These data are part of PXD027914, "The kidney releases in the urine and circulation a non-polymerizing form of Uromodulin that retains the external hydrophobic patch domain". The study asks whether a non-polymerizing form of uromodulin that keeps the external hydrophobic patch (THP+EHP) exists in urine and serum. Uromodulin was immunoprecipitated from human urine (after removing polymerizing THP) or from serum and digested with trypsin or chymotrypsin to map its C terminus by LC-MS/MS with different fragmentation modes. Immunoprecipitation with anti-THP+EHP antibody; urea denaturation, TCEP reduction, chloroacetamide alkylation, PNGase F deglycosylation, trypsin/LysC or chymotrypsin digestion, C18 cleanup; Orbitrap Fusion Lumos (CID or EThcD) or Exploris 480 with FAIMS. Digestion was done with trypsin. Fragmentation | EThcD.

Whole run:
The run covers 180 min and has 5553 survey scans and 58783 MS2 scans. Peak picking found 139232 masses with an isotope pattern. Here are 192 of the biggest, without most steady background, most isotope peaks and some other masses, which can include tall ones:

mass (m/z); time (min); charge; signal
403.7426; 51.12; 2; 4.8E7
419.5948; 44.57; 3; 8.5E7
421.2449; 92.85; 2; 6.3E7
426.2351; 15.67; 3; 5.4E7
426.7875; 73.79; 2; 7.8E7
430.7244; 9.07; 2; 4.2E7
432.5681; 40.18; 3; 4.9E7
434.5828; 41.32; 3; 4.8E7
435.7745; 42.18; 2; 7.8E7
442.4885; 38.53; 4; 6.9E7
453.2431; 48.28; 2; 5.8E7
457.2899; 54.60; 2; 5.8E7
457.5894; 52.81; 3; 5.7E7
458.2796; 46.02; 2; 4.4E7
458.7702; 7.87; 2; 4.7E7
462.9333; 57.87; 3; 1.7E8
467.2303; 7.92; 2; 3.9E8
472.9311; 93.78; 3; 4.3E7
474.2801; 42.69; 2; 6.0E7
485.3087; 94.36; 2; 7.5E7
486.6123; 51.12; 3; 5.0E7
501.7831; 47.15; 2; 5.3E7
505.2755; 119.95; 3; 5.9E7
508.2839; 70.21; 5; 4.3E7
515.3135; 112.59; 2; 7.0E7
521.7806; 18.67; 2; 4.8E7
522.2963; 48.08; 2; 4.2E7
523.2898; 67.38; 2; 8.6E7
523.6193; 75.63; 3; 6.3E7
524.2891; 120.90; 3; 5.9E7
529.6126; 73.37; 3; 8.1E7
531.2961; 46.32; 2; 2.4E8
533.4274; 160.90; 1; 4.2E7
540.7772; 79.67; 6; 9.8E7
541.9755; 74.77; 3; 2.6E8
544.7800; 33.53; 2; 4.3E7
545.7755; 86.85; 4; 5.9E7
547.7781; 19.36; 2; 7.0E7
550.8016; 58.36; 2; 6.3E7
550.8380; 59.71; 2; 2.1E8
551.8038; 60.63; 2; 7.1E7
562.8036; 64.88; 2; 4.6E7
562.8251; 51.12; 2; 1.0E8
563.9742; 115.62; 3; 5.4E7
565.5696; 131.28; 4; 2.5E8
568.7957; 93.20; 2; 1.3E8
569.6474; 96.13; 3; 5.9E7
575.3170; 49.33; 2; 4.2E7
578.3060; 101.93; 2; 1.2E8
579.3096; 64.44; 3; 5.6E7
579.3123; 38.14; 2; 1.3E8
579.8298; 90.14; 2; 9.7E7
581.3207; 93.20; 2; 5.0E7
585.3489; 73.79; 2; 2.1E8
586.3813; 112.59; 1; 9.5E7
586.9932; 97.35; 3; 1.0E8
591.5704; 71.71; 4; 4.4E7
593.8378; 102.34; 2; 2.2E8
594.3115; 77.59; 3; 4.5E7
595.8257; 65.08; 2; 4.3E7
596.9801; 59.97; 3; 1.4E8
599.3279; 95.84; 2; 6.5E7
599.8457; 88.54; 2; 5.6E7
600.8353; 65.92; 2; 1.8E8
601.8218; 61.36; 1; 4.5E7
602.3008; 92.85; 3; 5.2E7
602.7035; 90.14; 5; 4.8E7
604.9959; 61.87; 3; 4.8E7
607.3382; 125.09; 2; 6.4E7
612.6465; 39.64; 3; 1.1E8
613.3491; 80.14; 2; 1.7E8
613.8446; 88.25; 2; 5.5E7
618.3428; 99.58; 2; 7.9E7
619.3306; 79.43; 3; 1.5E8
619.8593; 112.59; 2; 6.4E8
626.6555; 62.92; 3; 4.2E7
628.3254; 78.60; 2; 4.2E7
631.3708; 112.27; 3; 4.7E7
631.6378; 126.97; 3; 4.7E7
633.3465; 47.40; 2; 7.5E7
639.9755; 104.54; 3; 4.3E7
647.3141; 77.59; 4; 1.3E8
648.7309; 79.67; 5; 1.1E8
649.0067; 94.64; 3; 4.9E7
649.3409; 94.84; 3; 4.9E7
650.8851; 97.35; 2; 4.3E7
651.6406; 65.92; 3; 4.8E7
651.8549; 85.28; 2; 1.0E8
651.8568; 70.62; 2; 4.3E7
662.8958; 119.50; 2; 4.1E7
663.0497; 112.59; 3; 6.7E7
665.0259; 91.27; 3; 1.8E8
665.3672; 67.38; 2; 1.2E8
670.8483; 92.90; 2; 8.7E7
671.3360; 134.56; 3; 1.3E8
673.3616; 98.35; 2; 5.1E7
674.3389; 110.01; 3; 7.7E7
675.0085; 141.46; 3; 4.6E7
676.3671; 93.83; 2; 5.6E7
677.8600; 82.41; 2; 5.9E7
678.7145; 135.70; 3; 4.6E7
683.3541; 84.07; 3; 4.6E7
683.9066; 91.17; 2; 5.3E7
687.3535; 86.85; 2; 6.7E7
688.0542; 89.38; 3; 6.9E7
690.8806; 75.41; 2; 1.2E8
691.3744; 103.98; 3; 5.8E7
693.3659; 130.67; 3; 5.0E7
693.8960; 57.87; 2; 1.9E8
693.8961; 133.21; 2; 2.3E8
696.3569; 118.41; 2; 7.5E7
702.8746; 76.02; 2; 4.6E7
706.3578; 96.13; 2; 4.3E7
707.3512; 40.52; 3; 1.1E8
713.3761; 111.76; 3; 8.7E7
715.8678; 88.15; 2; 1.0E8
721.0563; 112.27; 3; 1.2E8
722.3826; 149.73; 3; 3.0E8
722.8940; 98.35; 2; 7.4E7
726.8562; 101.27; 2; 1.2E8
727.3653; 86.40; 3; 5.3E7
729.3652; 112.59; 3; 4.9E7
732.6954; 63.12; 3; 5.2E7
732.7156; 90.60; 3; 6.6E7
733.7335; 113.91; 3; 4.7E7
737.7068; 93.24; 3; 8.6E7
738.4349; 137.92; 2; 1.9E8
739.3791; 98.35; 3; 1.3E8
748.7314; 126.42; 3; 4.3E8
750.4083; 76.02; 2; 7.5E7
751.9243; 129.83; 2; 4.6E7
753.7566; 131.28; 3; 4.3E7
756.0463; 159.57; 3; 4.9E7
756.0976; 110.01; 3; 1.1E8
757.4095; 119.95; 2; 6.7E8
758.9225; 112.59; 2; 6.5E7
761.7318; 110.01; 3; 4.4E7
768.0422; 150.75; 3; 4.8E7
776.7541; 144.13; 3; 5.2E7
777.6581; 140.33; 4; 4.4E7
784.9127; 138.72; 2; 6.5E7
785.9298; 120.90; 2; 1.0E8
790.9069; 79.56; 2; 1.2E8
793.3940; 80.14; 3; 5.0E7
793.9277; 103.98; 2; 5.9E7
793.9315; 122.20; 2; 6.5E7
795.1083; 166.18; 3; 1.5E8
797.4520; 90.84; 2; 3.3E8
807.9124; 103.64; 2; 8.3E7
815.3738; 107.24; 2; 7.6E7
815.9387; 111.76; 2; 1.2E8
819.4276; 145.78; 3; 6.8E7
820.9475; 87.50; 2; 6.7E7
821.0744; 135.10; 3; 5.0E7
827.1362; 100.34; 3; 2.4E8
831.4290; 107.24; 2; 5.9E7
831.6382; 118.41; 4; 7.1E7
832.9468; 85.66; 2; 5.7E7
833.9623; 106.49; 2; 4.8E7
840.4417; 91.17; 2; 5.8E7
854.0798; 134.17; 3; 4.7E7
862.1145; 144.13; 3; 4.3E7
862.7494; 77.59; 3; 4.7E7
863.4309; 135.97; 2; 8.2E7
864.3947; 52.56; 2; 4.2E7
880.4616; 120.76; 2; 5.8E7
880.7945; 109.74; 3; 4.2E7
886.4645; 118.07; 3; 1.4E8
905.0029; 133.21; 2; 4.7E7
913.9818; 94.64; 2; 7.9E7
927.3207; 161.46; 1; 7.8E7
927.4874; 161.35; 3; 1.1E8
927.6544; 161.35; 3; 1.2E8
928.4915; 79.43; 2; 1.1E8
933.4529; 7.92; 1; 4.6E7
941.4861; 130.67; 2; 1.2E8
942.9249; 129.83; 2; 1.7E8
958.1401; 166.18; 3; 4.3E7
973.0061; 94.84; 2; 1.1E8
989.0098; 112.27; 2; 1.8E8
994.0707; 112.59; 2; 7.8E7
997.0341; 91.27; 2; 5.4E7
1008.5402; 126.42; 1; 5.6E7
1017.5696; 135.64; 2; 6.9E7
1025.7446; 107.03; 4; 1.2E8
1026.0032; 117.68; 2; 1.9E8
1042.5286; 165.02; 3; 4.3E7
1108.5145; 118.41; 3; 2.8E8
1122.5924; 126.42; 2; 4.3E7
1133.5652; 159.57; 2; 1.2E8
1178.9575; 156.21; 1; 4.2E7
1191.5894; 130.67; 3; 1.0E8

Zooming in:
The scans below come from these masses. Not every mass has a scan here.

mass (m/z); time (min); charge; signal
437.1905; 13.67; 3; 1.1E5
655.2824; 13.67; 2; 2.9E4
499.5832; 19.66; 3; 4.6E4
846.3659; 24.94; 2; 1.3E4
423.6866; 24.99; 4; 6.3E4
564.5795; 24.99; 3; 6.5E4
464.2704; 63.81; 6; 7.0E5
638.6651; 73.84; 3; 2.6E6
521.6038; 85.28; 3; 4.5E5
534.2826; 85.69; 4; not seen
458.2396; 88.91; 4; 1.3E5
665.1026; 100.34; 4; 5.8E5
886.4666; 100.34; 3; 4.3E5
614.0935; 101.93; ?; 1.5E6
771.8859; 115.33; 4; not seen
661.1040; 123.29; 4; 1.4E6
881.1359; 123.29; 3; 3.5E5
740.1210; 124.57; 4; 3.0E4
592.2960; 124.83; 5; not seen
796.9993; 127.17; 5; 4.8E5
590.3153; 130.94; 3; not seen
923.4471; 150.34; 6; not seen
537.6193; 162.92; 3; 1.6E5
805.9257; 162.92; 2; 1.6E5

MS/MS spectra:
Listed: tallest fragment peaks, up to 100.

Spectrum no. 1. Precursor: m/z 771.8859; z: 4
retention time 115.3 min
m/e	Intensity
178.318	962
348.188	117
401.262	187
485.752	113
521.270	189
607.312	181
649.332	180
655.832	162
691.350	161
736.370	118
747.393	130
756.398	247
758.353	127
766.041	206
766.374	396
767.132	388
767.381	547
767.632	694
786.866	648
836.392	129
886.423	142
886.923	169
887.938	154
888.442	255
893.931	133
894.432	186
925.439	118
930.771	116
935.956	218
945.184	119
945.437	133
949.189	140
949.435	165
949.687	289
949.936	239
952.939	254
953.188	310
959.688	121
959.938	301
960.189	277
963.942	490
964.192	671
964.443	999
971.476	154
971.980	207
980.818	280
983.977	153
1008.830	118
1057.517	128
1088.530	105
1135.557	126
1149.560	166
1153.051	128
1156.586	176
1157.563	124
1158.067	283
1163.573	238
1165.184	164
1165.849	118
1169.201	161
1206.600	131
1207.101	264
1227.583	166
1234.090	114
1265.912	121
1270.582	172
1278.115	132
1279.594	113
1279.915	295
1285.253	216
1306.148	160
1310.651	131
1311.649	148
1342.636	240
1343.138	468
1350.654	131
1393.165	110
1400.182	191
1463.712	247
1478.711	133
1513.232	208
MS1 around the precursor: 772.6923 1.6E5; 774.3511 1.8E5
Assignment: QRVETEQVSAAVNQM(+15.99)AATTQEVASHVQR (good)
Peaks accounted for: c3 401.26; b8++ 485.75; z12++ 655.83; z13++ 691.35; prec-H2O++++ 767.38; prec-NH3++++ 767.63; c7 888.44; y16++ 893.93; y16++ isotope 894.43; z27+++ 980.82; b9 1057.52; z22++ 1163.57; y23-NH3++ 1227.58; y24-NH3++ 1278.12; z12 1310.65; z12 isotope 1311.65; y25-NH3++ 1342.64; z25++ 1343.14; c25++ 1350.65; c26++ 1400.18; y27++ 1478.71

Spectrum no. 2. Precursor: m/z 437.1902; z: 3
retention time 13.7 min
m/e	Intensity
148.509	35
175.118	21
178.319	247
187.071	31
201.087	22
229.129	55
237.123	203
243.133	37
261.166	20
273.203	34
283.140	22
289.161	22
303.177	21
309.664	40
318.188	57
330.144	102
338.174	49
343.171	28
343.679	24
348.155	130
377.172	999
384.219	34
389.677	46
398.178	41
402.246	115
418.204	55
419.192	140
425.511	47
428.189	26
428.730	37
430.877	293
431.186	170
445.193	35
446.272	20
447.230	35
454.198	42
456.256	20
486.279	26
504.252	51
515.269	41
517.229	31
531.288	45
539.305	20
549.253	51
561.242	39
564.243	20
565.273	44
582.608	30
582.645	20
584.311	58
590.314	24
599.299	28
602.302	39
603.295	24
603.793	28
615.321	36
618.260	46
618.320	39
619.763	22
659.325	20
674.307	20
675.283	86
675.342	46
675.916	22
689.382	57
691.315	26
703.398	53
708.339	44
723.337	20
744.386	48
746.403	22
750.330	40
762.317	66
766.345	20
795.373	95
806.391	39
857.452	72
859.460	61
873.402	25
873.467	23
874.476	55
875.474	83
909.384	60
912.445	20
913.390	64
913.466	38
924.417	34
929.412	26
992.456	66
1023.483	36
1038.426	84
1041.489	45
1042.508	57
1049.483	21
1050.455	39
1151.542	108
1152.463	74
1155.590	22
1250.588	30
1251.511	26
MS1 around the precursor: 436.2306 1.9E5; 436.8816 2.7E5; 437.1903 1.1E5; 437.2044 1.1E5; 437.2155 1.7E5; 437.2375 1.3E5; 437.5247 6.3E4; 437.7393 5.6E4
Assignment: QDHYGGSFENR (firm)
Peaks accounted for: y1 175.12; y4++ 283.14; y2 289.16; c3 398.18; y3 418.20; prec-H2O+++ 431.19; z4 549.25; c4 561.24; y4 565.27; c5 618.26; c6 675.28; y6-H2O 691.32; z7 750.33; c7 762.32; y7 766.35; c8 909.38; z8 913.39; y8 929.41; c9 1038.43; z9 1050.46; c10 1152.46
Looks chimeric with: SRGEGFGSEVQR [z=3] - y2 303.18; y3 402.25; y4 531.29; y5 618.32; y6 675.34

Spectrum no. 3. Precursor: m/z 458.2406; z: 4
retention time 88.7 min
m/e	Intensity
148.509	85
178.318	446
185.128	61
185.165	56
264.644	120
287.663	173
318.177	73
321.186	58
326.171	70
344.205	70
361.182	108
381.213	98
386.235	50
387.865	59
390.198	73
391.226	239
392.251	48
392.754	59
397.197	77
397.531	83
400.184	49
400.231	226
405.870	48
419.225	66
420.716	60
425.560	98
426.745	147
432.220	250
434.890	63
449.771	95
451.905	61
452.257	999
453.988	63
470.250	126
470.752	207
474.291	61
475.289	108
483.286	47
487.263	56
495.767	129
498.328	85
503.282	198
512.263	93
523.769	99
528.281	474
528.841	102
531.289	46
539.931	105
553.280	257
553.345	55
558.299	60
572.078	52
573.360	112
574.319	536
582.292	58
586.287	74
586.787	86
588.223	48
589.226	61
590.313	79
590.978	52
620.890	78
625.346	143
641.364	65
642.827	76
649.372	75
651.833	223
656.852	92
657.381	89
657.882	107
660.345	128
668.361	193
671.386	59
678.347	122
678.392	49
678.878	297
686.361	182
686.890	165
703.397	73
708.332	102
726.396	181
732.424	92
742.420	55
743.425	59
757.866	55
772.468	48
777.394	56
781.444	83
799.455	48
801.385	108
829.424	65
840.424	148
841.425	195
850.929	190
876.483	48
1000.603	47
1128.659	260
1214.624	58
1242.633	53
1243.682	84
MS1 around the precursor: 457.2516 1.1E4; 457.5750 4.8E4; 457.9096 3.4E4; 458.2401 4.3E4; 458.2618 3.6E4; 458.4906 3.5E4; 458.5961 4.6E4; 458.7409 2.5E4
Assignment: VLSVHHWNDTLFSFK (firm)
Peaks accounted for: a2 185.17; y4++ 264.64; y5++ 321.19; y3 381.21; b10+++ 397.20; b10+++ isotope 397.53; b11+++ 434.89; c8++ 495.77; z4 512.26; y4 528.28; y13+++ 539.93; c9++ 553.28; c5 553.35; b10-H2O++ 586.29; b10-H2O++ isotope 586.79; z5 625.35; y5 641.36; b11-H2O++ 642.83; b11++ 651.83; c11++ 660.35; z11++ 708.33; z6 726.40; y6 742.42; z12++ 757.87; c13++ 777.39; z13++ 801.39; z7 841.43; c14++ 850.93; c7 876.48
Looks chimeric with: LHLFDVDVADAR [z=3] - y3 361.18; y4 432.22; y5 531.29; b7 840.42

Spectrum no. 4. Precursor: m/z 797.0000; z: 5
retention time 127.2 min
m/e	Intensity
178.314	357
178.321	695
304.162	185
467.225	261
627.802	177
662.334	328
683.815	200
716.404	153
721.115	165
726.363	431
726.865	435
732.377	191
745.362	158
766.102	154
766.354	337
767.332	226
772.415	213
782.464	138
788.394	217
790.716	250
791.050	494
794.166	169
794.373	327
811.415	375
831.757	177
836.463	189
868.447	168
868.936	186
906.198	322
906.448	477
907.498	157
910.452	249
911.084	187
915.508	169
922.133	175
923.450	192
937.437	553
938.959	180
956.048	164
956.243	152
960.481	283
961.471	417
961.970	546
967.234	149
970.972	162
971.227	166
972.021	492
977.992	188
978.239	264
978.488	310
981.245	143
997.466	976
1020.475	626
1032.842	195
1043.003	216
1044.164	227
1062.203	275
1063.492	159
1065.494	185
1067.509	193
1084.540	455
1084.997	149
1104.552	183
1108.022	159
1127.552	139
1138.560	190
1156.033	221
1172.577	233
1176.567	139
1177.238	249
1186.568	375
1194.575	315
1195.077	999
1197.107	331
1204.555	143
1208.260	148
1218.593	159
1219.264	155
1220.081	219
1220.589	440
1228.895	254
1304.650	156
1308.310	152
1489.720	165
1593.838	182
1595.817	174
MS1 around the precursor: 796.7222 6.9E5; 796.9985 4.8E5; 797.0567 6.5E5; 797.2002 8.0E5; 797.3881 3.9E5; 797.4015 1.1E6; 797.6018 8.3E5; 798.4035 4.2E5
Assignment: not identified

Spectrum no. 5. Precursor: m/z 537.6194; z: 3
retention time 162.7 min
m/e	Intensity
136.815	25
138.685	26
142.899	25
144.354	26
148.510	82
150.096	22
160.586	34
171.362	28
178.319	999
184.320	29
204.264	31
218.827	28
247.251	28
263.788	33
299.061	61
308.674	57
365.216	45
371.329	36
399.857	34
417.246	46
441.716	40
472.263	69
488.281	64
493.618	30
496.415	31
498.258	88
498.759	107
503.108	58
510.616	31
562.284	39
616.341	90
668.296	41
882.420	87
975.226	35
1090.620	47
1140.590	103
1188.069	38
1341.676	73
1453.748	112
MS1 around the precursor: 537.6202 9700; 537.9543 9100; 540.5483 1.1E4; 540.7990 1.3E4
Assignment: YDELFTLIQAELR (firm)
Peaks accounted for: y5++ 308.67; y6++ 365.22; y3 417.25; z4 472.26; y4 488.28; y5 616.34; b5 668.30; b7 882.42; y9 1090.62; c9 1140.59; c12 1453.75

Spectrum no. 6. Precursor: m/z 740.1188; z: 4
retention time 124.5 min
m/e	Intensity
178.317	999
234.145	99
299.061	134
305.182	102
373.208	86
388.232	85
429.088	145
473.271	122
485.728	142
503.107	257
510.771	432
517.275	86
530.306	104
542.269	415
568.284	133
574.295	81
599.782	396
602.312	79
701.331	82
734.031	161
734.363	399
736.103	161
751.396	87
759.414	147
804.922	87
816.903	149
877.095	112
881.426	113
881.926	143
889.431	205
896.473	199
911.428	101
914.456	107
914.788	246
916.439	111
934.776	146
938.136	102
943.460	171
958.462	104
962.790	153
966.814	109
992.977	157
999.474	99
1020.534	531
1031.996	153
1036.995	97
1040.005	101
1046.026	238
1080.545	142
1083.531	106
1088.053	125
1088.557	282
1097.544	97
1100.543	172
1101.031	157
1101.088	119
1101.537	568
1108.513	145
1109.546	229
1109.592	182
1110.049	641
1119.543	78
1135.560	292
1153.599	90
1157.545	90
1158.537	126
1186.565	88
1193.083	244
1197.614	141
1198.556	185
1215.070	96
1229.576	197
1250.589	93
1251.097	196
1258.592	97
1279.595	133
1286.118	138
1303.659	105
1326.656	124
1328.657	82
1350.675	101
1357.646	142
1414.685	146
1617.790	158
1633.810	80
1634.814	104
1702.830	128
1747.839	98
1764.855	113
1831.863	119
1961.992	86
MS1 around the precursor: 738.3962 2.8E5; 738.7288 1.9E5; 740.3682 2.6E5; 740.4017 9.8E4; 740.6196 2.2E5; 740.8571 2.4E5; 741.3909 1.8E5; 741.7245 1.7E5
Assignment: EALKWNHGPFEIPADIYAEWDAKEK (firm)
Peaks accounted for: z3 388.23; z5 574.30; c6 759.41; z14++ 816.90; z15++ 881.43; z15++ isotope 881.93; c7 896.47; z23+++ 914.46; z23+++ isotope 914.79; z24+++ 938.14; y24+++ 943.46; y8-H2O 958.46; z18++ 1032.00; y18++ 1040.01; z20++ 1157.55; c20++ 1193.08; c10 1197.61; c21++ 1250.59; c21++ isotope 1251.10; y21++ 1258.59; c22++ 1286.12; c11 1326.66; y24++ 1414.69; z14+H 1633.81; z14+H isotope 1634.81

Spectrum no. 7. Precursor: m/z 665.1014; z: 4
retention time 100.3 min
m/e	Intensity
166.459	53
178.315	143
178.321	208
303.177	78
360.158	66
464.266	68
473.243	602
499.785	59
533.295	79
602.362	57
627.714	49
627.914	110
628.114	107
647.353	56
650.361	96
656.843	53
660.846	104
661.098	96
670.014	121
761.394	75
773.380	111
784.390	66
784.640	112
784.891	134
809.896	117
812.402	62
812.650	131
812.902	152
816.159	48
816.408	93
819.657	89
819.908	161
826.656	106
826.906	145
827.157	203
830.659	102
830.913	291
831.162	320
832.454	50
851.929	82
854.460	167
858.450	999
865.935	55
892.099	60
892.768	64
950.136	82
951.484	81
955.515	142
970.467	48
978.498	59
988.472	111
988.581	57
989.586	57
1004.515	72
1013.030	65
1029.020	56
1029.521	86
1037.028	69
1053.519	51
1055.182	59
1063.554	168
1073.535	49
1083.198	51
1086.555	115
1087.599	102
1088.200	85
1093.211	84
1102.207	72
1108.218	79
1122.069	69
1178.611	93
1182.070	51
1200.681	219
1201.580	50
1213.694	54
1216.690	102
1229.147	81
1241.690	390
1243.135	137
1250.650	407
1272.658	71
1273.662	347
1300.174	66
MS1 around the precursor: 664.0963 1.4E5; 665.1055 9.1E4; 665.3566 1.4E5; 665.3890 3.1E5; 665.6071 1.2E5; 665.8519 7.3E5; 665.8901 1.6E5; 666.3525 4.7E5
Assignment: REIVSTQIANDLVNHM(+15.99)GITFVQR (firm)
Peaks accounted for: y2 303.18; b8++ 464.27; b9++ 499.79; z4 533.30; c5 602.36; y5 650.36; prec-NH3++++ 660.85; prec-NH3++++ isotope 661.10; b18+++ 670.01; c15++ 854.46; y15++ 865.94; z8 951.48; z17++ 978.50; b18++ 1004.52; c18++ 1013.03; z18++ 1029.02; z18++ isotope 1029.52; y18++ 1037.03; c19++ 1063.55; y9-H2O 1086.56; z20++ 1122.07; z21++ 1178.61; y10-NH3 1201.58; z22++ 1243.14; c22++ 1250.65
Looks chimeric with: LDMIPVEC(+57.02)VVR [z=2] - b3 360.16; b4 473.24; y6 761.39; y7 858.45

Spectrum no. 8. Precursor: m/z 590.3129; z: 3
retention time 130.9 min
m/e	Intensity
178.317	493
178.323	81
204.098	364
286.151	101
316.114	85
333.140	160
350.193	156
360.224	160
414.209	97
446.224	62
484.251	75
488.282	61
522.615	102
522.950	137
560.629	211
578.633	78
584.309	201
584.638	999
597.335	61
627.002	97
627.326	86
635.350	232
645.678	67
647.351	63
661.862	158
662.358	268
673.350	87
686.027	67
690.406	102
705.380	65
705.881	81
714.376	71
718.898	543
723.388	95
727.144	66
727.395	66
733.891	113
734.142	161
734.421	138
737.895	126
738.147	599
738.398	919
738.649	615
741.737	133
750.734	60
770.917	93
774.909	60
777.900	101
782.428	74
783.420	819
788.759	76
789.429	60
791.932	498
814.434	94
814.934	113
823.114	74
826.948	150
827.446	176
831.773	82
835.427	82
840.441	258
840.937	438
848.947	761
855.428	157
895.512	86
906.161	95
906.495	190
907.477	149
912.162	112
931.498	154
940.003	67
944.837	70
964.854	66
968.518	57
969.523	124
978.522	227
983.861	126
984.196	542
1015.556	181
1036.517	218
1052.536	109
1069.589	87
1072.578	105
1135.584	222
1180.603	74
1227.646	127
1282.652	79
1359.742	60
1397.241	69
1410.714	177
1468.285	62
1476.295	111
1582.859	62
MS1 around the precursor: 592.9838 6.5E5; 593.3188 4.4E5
Assignment: LTQQFVELHNLLENA (firm)
Peaks accounted for: y2 204.10; y3-NH3 316.11; y3 333.14; c3 360.22; y4 446.22; c4 488.28; prec-H2O+++ 584.31; prec-NH3+++ 584.64; c5 635.35; b11++ 662.36; y6 673.35; b12++ 718.90; c6 734.42; b13-NH3++ 774.91; y13++ 777.90; b13++ 783.42; c13++ 791.93; b14++ 840.44; b14++ isotope 840.94; c14++ 848.95; z8 907.48; z9 1036.52; y9 1052.54; z10 1135.58; c10 1227.65; z11 1282.65; z12 1410.71; c13 1582.86

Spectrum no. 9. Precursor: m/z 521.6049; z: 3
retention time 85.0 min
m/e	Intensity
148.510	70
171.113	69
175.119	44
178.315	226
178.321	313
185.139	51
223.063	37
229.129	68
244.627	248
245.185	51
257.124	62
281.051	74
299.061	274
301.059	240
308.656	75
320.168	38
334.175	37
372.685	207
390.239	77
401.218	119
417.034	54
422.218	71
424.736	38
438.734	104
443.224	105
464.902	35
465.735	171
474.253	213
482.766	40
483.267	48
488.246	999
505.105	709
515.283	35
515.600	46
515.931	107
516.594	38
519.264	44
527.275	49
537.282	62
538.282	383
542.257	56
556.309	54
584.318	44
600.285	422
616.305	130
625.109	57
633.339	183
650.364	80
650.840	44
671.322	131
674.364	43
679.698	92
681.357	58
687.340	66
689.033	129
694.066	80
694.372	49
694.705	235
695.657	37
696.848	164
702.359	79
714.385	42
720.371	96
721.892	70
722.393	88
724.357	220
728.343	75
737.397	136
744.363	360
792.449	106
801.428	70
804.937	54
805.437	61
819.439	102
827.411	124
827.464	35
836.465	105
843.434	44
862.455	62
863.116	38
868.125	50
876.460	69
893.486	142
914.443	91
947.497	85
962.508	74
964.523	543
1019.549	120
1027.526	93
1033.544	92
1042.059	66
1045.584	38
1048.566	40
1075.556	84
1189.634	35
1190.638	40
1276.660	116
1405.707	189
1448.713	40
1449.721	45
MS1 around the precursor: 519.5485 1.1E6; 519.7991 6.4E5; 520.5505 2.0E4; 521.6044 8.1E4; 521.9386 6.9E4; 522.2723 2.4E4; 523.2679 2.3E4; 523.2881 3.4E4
Assignment: VAYWLSVGAQPSER (firm)
Peaks accounted for: b2 171.11; y1 175.12; y4++ 244.63; int. GAQ 257.12; y5++ 308.66; b3 334.18; y7++ 372.69; y8++ 422.22; y12+++ 464.90; y9++ 465.74; y4 488.25; prec-H2O+++ 515.60; prec-NH3+++ 515.93; c4 537.28; z5 600.29; y5 616.31; b5 633.34; c5 650.36; z6 671.32; y6 687.34; y12++ 696.85; b6-H2O 702.36; b6 720.37; z13++ 724.36; z7 728.34; c6 737.40; y7 744.36; b7-H2O 801.43; b7 819.44; z8 827.41; c7 836.47; y8 843.43; b8 876.46; c8 893.49; z9 914.44; b9 947.50; c9 964.52; z10 1027.53; b10 1075.56; c11 1189.63; c11 isotope 1190.64; c12 1276.66; c13 1405.71; z13+H 1448.71; z13+H isotope 1449.72

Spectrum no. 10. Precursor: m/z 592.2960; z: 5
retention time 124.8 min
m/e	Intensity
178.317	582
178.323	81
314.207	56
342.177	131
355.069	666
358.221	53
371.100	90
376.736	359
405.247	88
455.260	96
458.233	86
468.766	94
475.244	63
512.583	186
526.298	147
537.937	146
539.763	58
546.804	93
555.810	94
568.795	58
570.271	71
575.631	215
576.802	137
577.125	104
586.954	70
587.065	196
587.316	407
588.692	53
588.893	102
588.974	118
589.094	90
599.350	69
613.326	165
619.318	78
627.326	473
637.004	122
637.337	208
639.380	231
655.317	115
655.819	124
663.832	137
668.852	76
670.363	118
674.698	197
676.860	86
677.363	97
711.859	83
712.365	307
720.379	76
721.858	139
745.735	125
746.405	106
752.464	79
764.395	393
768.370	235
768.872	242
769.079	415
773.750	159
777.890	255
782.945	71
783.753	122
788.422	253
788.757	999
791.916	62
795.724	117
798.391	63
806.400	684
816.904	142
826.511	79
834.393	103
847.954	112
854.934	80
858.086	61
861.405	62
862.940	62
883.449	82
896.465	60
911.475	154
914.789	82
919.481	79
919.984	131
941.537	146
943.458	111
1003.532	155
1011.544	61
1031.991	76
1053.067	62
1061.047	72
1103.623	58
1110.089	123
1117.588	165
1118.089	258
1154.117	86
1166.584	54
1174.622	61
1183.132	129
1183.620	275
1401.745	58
Same neutral mass as scan 6, at another charge and at about the same time. Recurring here: that scan's c7, z14++ and z18++.
Assignment: EALKWNHGPFEIPADIYAEWDAKEK (good)
Peaks accounted for: y13+++ 512.58; y9++ 570.27; prec-H2O^5 588.69; prec-NH3^5 588.89; prec-NH3^5 isotope 589.09; b11++ 655.32; b11++ isotope 655.82; c11++ 663.83; b12++ 711.86; c12++ 720.38; y13++ 768.37; y13++ isotope 768.87; c20+++ 795.72; z14++ 816.90; c7 896.47; z18++ 1031.99
Looks chimeric with: GANVLALLGDSVTTDHISPAGNIK [z=4] - b4 342.18; b5 455.26; b6 526.30; y6 599.35; b7 639.38; b8 752.46; b11 1011.54

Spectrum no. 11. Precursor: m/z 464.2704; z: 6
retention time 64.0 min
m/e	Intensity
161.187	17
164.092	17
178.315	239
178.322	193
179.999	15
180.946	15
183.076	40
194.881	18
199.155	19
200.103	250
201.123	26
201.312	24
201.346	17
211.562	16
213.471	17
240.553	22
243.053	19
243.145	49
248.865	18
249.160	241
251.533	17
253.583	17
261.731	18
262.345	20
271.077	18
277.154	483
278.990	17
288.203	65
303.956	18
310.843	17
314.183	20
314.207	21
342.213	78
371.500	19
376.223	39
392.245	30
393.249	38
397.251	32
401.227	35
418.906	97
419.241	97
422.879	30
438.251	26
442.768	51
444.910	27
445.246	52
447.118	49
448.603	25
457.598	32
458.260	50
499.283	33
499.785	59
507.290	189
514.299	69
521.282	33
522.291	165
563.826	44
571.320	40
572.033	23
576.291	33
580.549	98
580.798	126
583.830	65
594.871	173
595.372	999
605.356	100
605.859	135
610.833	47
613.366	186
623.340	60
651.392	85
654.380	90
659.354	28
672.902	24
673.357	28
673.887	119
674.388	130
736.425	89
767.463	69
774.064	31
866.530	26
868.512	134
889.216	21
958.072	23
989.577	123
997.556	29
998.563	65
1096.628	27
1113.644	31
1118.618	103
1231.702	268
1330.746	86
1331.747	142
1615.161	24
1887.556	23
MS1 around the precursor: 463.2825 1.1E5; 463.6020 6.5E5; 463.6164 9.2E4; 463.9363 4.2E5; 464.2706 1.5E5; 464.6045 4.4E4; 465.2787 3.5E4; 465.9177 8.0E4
Assignment: no confident match

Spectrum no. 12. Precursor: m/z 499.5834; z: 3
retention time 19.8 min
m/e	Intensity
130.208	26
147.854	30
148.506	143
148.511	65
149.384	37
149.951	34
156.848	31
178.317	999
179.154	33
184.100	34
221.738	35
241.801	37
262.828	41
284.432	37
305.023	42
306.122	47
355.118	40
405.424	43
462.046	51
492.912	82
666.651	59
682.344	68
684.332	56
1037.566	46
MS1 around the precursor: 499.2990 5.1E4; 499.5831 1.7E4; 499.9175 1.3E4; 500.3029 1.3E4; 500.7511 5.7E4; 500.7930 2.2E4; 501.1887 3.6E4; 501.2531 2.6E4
Assignment: unknown

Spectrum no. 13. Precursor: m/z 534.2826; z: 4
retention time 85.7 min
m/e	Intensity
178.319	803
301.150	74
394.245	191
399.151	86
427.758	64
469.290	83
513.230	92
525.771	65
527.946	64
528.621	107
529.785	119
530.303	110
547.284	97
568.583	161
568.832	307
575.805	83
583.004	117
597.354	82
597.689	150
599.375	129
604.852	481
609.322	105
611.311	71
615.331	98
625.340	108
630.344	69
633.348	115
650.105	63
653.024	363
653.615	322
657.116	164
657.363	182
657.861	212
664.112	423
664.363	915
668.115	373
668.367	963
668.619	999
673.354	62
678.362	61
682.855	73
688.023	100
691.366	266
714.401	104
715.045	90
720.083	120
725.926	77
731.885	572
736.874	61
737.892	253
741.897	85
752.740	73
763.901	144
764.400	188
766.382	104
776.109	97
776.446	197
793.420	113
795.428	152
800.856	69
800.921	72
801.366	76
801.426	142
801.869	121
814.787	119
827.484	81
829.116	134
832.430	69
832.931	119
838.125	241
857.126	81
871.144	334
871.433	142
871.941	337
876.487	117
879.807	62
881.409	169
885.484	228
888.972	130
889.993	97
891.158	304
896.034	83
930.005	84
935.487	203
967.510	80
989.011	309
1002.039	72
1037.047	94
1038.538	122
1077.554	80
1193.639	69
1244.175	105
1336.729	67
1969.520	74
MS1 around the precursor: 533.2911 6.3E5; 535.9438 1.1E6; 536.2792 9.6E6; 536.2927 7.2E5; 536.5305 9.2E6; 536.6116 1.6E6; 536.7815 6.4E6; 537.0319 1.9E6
Assignment: TFKAPDSLAEQIAHHLAER (good)
Peaks accounted for: c3 394.25; z9++ 529.79; z5 609.32; y5 625.34; y18+++ 678.36; y13++ 737.89; c14++ 763.90; c7 764.40; c15++ 832.43; c15++ isotope 832.93; z16++ 871.43; b16-NH3++ 871.94; c16++ 888.97; z17++ 935.49; c18++ 989.01; c10 1077.55

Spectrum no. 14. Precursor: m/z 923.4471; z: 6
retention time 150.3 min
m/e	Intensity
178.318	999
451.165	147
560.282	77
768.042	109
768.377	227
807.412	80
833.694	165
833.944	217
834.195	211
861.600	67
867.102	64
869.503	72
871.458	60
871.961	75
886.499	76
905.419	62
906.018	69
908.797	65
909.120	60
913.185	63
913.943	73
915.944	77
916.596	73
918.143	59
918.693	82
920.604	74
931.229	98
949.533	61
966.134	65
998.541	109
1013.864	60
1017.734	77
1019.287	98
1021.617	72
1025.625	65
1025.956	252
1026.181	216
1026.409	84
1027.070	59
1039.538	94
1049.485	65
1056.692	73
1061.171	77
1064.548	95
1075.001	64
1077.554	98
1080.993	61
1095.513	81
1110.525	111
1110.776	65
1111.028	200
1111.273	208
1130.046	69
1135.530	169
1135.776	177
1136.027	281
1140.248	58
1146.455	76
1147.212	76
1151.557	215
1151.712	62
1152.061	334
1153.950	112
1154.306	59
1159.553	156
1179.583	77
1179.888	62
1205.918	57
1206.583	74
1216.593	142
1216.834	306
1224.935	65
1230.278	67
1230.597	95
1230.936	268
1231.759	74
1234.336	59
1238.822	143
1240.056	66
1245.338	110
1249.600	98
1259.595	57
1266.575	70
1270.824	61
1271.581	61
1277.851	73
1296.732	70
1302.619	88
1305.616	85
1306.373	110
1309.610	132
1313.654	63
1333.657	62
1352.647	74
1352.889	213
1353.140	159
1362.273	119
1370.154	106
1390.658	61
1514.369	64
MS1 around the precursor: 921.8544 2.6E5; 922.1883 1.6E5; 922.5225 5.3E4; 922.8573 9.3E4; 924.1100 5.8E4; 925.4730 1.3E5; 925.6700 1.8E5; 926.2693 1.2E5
Assignment: no peptide assigned

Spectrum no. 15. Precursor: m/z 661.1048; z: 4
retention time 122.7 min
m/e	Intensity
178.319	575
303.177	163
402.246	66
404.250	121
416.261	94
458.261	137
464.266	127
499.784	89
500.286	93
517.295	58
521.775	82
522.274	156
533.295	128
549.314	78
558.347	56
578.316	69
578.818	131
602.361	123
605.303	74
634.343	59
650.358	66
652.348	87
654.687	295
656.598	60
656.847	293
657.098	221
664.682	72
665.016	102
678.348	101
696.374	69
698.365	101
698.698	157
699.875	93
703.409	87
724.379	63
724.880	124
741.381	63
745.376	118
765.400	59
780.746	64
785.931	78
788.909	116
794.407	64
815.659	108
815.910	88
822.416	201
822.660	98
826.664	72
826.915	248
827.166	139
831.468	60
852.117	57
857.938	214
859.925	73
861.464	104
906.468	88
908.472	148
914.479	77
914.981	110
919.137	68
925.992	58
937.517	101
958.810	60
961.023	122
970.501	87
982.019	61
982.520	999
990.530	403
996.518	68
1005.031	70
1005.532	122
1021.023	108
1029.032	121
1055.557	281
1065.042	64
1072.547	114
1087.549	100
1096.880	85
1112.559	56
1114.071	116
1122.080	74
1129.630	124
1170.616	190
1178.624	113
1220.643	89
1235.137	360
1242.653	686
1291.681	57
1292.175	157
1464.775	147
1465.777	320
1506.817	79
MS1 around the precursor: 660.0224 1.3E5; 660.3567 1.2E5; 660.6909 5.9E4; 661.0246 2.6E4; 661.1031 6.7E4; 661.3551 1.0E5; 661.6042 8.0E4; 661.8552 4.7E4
Against scan 7, the neutral mass is about 15.99 Da lighter. The peaks in common include scan 7's b8++, b9++, c5, y2, y5 and z4. Moved by the same mass, divided by the ion's charge: that scan's b18++ to 996.52, b18+++ to 664.68, c18++ to 1005.03, c19++ to 1055.56, c22++ to 1242.65.
Assignment: REIVSTQIANDLVNHMGITFVQR (firm)
Peaks accounted for: y2 303.18; y3 402.25; c3 416.26; b8++ 464.27; b9++ 499.78; b9++ isotope 500.29; z4 533.30; y4 549.31; c5 602.36; z5 634.34; y5 650.36; prec-H2O++++ 656.60; prec-NH3++++ 656.85; prec-NH3++++ isotope 657.10; b18+++ 664.68; b18+++ isotope 665.02; b19+++ 698.37; b19+++ isotope 698.70; z12++ 699.88; c6 703.41; y13++ 765.40; z21+++ 780.75; c14++ 785.93; y14++ 822.42; c7 831.47; y15++ 857.94; z16++ 906.47; y16++ 914.48; y16++ isotope 914.98; z17++ 970.50; b18++ 996.52; c18++ 1005.03; c18++ isotope 1005.53; z18++ 1021.02; y18++ 1029.03; c19++ 1055.56; z9 1072.55; z20++ 1114.07; y20++ 1122.08; c10 1129.63; z21++ 1170.62; y21++ 1178.62; z22++ 1235.14; c22++ 1242.65

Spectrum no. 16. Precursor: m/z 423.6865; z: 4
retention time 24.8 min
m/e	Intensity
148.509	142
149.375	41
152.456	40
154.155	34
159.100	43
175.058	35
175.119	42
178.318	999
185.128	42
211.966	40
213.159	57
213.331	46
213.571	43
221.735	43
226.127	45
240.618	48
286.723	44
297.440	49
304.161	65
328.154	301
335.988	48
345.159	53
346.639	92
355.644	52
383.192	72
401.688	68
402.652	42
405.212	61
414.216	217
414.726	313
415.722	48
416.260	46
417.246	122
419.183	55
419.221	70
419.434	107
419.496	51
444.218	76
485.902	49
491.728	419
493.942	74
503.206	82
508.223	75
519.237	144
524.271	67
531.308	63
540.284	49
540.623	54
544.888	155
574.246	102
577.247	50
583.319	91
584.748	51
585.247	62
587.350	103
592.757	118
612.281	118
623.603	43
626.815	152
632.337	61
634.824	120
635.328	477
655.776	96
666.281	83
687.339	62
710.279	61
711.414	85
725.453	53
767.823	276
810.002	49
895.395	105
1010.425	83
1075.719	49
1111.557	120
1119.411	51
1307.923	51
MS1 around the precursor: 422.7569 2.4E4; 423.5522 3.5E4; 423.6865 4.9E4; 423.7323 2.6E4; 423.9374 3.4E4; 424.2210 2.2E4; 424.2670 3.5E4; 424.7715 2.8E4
Assignment: LAC(+57.02)YSDPADHYSHR (firm)
Peaks accounted for: z1 159.10; y1 175.12; b2 185.13; y8+++ 328.15; b3 345.16; z3 383.19; prec-H2O++++ 419.18; prec-NH3++++ 419.43; y8++ 491.73; y12+++ 503.21; b4 508.22; c10++ 574.25; b5-H2O 577.25; z10++ 584.75; z10++ isotope 585.25; y10++ 592.76; c5 612.28; c11++ 655.78; z11++ 666.28; b6 710.28; c13++ 767.82; c8 895.40; c9 1010.43

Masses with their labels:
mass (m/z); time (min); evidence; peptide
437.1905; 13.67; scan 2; QDHYGGSFENR
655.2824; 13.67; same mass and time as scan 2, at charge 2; QDHYGGSFENR
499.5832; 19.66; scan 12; no label
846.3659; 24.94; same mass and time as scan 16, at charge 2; LAC(+57.02)YSDPADHYSHR
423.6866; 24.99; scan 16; LAC(+57.02)YSDPADHYSHR
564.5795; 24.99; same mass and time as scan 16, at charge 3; LAC(+57.02)YSDPADHYSHR
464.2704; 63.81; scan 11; no label
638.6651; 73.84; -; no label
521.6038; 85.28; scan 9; VAYWLSVGAQPSER
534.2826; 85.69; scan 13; TFKAPDSLAEQIAHHLAER
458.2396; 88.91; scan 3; VLSVHHWNDTLFSFK
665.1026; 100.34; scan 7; REIVSTQIANDLVNHM(+15.99)GITFVQR
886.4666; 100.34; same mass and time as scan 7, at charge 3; REIVSTQIANDLVNHM(+15.99)GITFVQR
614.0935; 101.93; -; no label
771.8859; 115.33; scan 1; QRVETEQVSAAVNQM(+15.99)AATTQEVASHVQR
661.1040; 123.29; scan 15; REIVSTQIANDLVNHMGITFVQR
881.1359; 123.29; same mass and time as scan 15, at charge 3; REIVSTQIANDLVNHMGITFVQR
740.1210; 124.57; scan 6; EALKWNHGPFEIPADIYAEWDAKEK
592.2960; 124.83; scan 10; EALKWNHGPFEIPADIYAEWDAKEK
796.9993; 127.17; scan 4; no label
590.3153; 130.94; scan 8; LTQQFVELHNLLENA
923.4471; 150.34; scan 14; no label
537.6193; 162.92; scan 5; YDELFTLIQAELR
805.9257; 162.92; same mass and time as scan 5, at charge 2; YDELFTLIQAELR